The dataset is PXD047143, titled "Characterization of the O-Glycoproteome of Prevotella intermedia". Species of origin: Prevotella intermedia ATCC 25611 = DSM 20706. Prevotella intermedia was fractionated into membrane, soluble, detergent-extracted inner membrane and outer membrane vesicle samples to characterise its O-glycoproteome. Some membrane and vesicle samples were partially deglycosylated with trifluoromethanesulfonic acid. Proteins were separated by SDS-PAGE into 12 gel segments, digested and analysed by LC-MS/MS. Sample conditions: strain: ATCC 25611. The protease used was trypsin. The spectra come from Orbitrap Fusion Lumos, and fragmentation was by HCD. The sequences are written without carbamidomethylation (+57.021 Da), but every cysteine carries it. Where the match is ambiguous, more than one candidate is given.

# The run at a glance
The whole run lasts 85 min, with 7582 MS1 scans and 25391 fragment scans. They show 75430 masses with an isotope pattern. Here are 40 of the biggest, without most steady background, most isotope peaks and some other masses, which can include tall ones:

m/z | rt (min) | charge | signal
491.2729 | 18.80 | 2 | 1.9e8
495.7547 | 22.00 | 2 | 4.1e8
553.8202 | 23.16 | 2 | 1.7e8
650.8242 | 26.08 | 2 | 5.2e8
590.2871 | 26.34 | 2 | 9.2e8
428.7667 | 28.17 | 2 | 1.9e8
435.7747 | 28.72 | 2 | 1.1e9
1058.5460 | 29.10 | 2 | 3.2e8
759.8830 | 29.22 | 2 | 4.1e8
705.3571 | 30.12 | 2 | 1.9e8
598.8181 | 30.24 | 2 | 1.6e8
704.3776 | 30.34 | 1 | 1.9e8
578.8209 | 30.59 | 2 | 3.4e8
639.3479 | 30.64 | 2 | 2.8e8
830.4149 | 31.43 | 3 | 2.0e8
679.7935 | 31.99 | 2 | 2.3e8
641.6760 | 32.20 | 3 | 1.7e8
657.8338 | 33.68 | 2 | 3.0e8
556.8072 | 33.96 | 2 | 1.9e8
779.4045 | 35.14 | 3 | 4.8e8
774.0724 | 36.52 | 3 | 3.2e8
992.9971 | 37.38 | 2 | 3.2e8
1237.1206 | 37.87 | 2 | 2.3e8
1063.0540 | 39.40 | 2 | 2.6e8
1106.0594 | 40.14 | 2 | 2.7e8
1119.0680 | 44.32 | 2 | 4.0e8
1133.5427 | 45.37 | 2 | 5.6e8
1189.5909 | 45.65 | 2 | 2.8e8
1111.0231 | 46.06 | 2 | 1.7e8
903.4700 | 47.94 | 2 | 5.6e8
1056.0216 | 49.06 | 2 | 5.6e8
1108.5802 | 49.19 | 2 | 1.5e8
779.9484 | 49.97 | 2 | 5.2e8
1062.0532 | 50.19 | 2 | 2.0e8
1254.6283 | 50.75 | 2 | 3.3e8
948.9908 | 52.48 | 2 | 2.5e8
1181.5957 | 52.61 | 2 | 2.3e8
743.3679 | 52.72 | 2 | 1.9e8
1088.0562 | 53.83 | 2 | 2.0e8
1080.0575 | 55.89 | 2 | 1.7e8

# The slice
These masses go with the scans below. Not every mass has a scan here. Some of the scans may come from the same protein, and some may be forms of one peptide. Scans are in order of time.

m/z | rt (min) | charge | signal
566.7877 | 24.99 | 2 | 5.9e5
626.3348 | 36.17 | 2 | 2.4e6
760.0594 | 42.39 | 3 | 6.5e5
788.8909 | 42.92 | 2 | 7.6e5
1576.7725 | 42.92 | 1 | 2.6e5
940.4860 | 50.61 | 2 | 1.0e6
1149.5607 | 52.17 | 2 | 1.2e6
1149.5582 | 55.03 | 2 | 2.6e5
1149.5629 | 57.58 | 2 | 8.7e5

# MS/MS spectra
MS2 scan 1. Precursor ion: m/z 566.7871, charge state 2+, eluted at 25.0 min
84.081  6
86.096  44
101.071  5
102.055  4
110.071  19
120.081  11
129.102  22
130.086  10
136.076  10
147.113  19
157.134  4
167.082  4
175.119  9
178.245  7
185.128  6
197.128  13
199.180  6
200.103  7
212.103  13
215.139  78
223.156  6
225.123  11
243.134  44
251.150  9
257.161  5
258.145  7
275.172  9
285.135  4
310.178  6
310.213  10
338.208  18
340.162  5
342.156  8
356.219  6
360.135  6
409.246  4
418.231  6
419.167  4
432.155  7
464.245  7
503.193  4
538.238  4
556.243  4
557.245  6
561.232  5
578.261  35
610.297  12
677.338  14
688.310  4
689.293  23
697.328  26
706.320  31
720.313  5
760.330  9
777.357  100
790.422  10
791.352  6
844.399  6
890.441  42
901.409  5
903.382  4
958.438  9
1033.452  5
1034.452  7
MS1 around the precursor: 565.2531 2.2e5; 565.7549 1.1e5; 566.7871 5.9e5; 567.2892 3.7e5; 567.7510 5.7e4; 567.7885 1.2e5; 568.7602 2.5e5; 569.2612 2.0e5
Top candidate: ELIAQCE[+14.0157]QK
Confidence: fairly high, 90%
Alternative assignments: none close
Marked peaks: 147.11 y1; 275.17 y2; 418.23 y3; 578.26 y4; 706.32 y5; 777.36 y6; 890.44 y7; 243.13 b2; 356.22 b3; 129.10 y1-H2O; 130.09 y1-NH3; 257.16 y2-H2O; 258.15 y2-NH3; 561.23 y4-NH3; 688.31 y5-H2O; 689.29 y5-NH3; 760.33 y6-NH3; 225.12 b2-H2O; 338.21 b3-H2O; 409.25 b4-H2O; 697.33 b6-H2O; 102.06 a1; 215.14 a2; 157.13 internal-IA-CO; 185.13 internal-IA; 200.10 internal-AQ; 360.14 internal-AQC; 432.16 internal-QCE[+14.0157]; 503.19 internal-AQCE[+14.0157]; 84.08 imm(K-NH3); 86.10 imm(L/I); 101.07 imm(Q)

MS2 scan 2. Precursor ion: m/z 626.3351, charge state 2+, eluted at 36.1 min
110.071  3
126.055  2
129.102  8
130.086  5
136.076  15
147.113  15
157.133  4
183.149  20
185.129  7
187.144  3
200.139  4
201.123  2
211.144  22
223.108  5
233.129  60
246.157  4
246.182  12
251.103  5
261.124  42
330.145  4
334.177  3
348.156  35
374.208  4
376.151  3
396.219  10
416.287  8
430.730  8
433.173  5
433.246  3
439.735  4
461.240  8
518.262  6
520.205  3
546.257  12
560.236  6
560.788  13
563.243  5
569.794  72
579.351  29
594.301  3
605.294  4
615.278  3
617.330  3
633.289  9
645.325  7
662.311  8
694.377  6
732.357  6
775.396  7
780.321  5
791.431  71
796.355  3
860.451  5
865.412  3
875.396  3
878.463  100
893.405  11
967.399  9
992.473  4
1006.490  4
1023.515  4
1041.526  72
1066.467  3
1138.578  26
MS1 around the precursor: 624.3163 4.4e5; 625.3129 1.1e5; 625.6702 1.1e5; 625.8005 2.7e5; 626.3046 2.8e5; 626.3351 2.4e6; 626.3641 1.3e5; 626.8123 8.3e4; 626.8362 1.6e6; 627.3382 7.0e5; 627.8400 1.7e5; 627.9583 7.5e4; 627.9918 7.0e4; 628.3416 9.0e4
Top candidate: IPYSPDYGIVK
Confidence: high, 99%
Alternative assignments: none close
Marked peaks: 147.11 y1; 246.18 y2; 416.29 y4; 579.35 y5; 694.38 y6; 791.43 y7; 396.22 y7++; 878.46 y8; 439.74 y8++; 1041.53 y9; 1138.58 y10; 569.79 y10++; 211.14 b2; 374.21 b3; 461.24 b4; 893.41 b8; 1006.49 b9; 129.10 y1-H2O; 130.09 y1-NH3; 860.45 y8-H2O; 430.73 y8-H2O++; 1023.52 y9-H2O; 560.79 y10-H2O++; 875.40 b8-H2O; 183.15 a2; 433.25 a4; 865.41 a8; 617.33 parent-H2O++; 223.11 internal-YS-CO; 233.13 internal-PY-CO; 251.10 internal-YS; 261.12 internal-PY; 330.15 internal-PYS-H2O; 334.18 internal-YGI; 348.16 internal-PYS; 376.15 internal-PDY; 433.17 internal-PDYG; 546.26 internal-PDYGI; 560.24 internal-PYSPD; 645.33 internal-PDYGIV; 136.08 imm(Y)

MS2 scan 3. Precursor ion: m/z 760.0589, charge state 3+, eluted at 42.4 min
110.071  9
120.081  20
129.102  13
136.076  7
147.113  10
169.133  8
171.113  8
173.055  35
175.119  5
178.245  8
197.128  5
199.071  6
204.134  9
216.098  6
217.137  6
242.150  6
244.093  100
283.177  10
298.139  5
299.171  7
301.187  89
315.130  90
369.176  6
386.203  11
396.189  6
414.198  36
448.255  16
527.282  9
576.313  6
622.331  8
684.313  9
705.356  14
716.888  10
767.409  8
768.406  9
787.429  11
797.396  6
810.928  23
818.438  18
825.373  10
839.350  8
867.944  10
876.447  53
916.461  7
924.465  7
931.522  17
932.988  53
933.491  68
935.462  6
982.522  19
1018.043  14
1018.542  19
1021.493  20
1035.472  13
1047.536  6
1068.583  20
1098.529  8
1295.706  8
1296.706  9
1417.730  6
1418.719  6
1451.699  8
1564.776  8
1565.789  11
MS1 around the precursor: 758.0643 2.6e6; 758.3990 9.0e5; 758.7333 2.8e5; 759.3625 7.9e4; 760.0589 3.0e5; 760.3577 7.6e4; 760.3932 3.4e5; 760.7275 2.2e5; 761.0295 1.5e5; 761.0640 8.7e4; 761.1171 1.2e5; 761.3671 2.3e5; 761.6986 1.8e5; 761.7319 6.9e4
Top candidate: DGAAVIMSTHNIHLLEQFPGK
Confidence: high, 99%
Alternative assignments: none close
Marked peaks: 147.11 y1; 204.13 y2; 301.19 y3; 448.26 y4; 576.31 y5; 705.36 y6; 818.44 y7; 931.52 y8; 1068.58 y9; 1295.71 y11; 716.89 y12++; 767.41 y13++; 810.93 y14++; 876.45 y15++; 932.99 y16++; 982.52 y17++; 1018.04 y18++; 173.06 b2; 244.09 b3; 315.13 b4; 414.20 b5; 527.28 b6; 129.10 y1-H2O; 283.18 y3-H2O; 396.19 b5-H2O; 216.10 a3; 386.20 a5; 171.11 internal-AV; 242.15 internal-AAV; 299.17 internal-GAAV; 110.07 imm(H); 120.08 imm(F); 933.49 y16++ isotope; 1018.54 y18++ isotope; 1296.71 y11 isotope

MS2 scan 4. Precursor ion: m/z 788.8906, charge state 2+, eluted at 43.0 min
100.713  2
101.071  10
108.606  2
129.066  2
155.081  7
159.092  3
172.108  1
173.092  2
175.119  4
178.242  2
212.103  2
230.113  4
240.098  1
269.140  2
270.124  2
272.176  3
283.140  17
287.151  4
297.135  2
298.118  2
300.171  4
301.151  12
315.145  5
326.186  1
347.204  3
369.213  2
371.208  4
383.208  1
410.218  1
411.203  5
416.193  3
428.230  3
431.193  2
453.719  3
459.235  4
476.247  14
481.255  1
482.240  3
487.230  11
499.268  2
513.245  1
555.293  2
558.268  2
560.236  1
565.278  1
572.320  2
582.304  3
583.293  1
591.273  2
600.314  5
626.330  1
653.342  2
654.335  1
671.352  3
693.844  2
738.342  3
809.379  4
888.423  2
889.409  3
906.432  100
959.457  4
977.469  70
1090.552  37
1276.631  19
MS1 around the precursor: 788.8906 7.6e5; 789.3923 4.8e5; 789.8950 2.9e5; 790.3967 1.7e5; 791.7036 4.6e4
Top candidate: ATQWLAPAFDEATR
Confidence: high, 99%
Alternative assignments: none close
Marked peaks: 175.12 y1; 347.20 y3; 476.25 y4; 591.27 y5; 738.34 y6; 809.38 y7; 906.43 y8; 453.72 y8++; 977.47 y9; 1090.55 y10; 1276.63 y11; 173.09 b2; 301.15 b3; 487.23 b4; 600.31 b5; 671.35 b6; 888.42 y8-H2O; 889.41 y8-NH3; 959.46 y9-H2O; 693.84 y12-H2O++; 155.08 b2-H2O; 283.14 b3-H2O; 582.30 b5-H2O; 583.29 b5-NH3; 653.34 b6-H2O; 459.24 a4; 572.32 a5; 212.10 internal-TQ-H2O; 230.11 internal-TQ; 272.18 internal-WL-CO; 287.15 internal-QW-CO; 300.17 internal-WL; 315.15 internal-QW; 371.21 internal-WLA; 416.19 internal-TQW; 428.23 internal-QWL; 431.19 internal-PAFD; 499.27 internal-QWLA; 560.24 internal-PAFDE; 101.07 imm(Q); 159.09 imm(W)

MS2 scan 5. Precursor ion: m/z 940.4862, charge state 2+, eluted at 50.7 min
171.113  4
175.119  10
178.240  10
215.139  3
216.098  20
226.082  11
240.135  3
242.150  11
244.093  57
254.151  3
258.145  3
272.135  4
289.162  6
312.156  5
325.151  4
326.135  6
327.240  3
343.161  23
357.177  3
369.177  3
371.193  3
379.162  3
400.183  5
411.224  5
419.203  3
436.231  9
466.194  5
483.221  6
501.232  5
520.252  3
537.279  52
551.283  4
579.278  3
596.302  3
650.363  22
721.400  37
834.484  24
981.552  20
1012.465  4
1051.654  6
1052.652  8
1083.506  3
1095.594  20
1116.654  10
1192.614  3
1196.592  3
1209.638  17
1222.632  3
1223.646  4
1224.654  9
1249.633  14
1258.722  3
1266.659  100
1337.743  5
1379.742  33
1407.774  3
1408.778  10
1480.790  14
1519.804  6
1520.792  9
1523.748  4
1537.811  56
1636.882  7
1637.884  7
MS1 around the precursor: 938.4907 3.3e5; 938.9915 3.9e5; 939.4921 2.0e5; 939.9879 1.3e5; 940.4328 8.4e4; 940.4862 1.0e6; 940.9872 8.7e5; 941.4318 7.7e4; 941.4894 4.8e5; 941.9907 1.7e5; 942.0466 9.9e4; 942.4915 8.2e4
Top candidate: NEVGTLGNNFLAITFNR
Confidence: high, 99%
Alternative assignments: none close
Marked peaks: 175.12 y1; 289.16 y2; 436.23 y3; 537.28 y4; 650.36 y5; 721.40 y6; 834.48 y7; 981.55 y8; 1095.59 y9; 1209.64 y10; 1266.66 y11; 1379.74 y12; 1480.79 y13; 1537.81 y14; 1636.88 y15; 244.09 b2; 343.16 b3; 400.18 b4; 501.23 b5; 272.14 y2-NH3; 419.20 y3-NH3; 520.25 y4-NH3; 1192.61 y10-NH3; 1249.63 y11-NH3; 1519.80 y14-H2O; 1520.79 y14-NH3; 226.08 b2-H2O; 325.15 b3-H2O; 326.14 b3-NH3; 483.22 b5-H2O; 596.30 b6-H2O; 216.10 a2; 171.11 internal-LG; 215.14 internal-TL; 240.14 internal-VGT-H2O; 258.15 internal-VGT; 1637.88 y15 isotope

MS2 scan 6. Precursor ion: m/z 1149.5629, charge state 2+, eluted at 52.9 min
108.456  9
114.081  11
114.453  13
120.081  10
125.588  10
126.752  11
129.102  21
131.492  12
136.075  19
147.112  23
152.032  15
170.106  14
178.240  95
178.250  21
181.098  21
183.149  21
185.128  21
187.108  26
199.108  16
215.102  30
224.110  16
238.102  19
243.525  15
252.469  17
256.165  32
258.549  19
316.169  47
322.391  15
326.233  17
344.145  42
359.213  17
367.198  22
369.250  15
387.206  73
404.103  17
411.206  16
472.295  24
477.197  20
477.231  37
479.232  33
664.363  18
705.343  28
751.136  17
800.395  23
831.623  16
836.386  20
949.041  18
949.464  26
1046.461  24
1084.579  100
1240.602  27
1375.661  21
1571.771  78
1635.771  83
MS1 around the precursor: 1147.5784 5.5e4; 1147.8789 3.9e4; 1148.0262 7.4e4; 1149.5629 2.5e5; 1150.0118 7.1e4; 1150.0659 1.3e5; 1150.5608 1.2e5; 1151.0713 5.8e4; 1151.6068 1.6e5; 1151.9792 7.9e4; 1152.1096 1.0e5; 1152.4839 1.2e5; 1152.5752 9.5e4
Top candidate: MALALYPVSM[+15.9949]QQIMDIADSGK
Confidence: fairly high, 90%
Alternative assignments: none close
Marked peaks: 147.11 y1; 477.23 y5; 705.34 y7; 836.39 y8; 949.46 y9; 1635.77 y15; 316.17 b3; 387.21 b4; 129.10 y1-H2O; 187.11 y2-NH3; 1375.66 y13-CH4SO; 1571.77 y15-CH4SO; 359.21 a4; 256.17 internal-ALA; 369.25 internal-ALAL; 136.08 imm(Y)

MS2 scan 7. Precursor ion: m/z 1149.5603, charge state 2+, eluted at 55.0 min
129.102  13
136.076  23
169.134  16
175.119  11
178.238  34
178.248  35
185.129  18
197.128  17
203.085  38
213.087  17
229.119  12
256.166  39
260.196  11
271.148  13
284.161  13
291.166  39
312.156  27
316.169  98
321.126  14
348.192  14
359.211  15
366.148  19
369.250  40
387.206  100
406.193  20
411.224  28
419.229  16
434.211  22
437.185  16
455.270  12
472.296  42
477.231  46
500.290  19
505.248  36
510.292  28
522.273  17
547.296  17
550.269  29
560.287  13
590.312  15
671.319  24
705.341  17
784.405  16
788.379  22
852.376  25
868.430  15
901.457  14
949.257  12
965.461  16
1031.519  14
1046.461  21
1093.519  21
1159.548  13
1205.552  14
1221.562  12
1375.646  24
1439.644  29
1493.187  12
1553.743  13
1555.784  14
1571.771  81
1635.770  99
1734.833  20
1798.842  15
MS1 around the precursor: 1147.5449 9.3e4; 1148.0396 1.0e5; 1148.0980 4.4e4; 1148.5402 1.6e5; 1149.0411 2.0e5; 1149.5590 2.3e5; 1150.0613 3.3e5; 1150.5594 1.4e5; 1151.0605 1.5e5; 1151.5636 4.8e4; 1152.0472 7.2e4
The same precursor as scan 6, but 2 min later. A modification may sit on another residue here, which would move the fragments between the two sites. Recurring here: that scan's b3, b4, y5, y7 and y15.
Top candidate: MALALYPVSMQQIM[+15.9949]DIADSGK
Confidence: high, 99%
Alternative assignments: none close
Marked peaks: 291.17 y3; 406.19 y4; 477.23 y5; 590.31 y6; 705.34 y7; 852.38 y8; 965.46 y9; 1093.52 y10; 1439.64 y13; 1635.77 y15; 1798.84 y16; 203.09 b2; 316.17 b3; 387.21 b4; 500.29 b5; 129.10 y1-H2O; 788.38 y8-CH4SO; 901.46 y9-CH4SO; 1375.65 y13-CH4SO; 1571.77 y15-CH4SO; 1734.83 y16-CH4SO; 359.21 a4; 472.30 a5; 256.17 internal-ALA; 284.16 internal-PVS; 348.19 internal-ALY; 369.25 internal-ALAL; 671.32 internal-PVSMQQ; 136.08 imm(Y)

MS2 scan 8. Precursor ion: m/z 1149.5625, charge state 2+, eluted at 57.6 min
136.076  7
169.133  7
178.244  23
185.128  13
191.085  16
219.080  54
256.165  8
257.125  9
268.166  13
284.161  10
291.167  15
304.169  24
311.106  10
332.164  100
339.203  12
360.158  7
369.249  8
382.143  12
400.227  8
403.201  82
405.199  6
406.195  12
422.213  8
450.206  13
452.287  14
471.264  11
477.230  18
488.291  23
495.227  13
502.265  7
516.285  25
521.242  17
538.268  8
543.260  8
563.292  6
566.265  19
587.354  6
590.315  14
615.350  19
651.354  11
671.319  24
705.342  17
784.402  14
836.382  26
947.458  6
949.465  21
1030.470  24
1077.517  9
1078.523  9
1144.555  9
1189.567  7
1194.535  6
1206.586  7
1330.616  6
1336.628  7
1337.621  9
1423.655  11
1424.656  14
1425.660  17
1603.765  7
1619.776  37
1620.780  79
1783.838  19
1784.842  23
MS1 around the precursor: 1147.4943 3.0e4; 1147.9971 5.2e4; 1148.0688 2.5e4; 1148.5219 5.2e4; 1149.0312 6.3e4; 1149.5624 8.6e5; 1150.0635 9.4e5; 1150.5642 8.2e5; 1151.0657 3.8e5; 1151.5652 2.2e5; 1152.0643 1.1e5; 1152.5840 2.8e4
The same precursor as scan 6, but 5 min later. A modification may sit on another residue here, which would move the fragments between the two sites. The peaks in common include scan 6's y5, y7, y8 and y9.
Top candidate: M[+15.9949]ALALYPVSMQQIMDIADSGK
Confidence: high, 99%
Alternative assignments: none close
Marked peaks: 291.17 y3; 406.20 y4; 477.23 y5; 590.32 y6; 705.34 y7; 836.38 y8; 949.47 y9; 1077.52 y10; 1336.63 y12; 1423.66 y13; 1619.78 y15; 219.08 b2; 332.16 b3; 403.20 b4; 516.29 b5; 268.17 b3-CH4SO; 339.20 b4-CH4SO; 452.29 b5-CH4SO; 615.35 b6-CH4SO; 191.09 a2; 304.17 a3; 488.29 a5; 185.13 internal-AL; 256.17 internal-ALA; 257.13 internal-QQ; 284.16 internal-PVS; 360.16 internal-IMD; 369.25 internal-ALAL; 543.26 internal-PVSMQ; 671.32 internal-PVSMQQ; 136.08 imm(Y); 1078.52 y10 isotope; 1337.62 y12 isotope; 1424.66 y13 isotope; 1425.66 y13 2nd isotope

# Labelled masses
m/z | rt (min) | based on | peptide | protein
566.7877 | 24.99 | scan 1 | ELIAQCE[+14.0157]QK | Phosphoglucomutase (A0AAJ3RIC5)
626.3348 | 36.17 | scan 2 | IPYSPDYGIVK | Uncharacterized protein (A0A2M8M467)
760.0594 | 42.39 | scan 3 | DGAAVIMSTHNIHLLEQFPGK | Phosphonate ABC transporter ATP-binding protein (A0A2A6EJM5)
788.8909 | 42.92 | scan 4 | ATQWLAPAFDEATR | Phosphoglucomutase (A0AAJ3RIC5)
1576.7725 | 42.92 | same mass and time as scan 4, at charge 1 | ATQWLAPAFDEATR | Phosphoglucomutase (A0AAJ3RIC5)
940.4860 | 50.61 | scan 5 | NEVGTLGNNFLAITFNR | Uncharacterized protein (A0A2M8M467)
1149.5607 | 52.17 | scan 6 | MALALYPVSM[+15.9949]QQIMDIADSGK | DUF1015 domain-containing protein (A0A2M8TU46)
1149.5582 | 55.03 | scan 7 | MALALYPVSMQQIM[+15.9949]DIADSGK | DUF1015 domain-containing protein (A0A2M8TU46)
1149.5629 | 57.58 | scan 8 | M[+15.9949]ALALYPVSMQQIMDIADSGK | DUF1015 domain-containing protein (A0A2M8TU46)

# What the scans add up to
- Scans 1 and 4: 2 peptides of Phosphoglucomutase (CTI16_10805, A0AAJ3RIC5). These scans cover residues 5-27 of its 581 residues.
- Scans 2 and 5: 2 peptides of Uncharacterized protein (CUB97_11690, A0A2M8M467). These scans cover residues 61-71 and 151-167 of its 688 residues.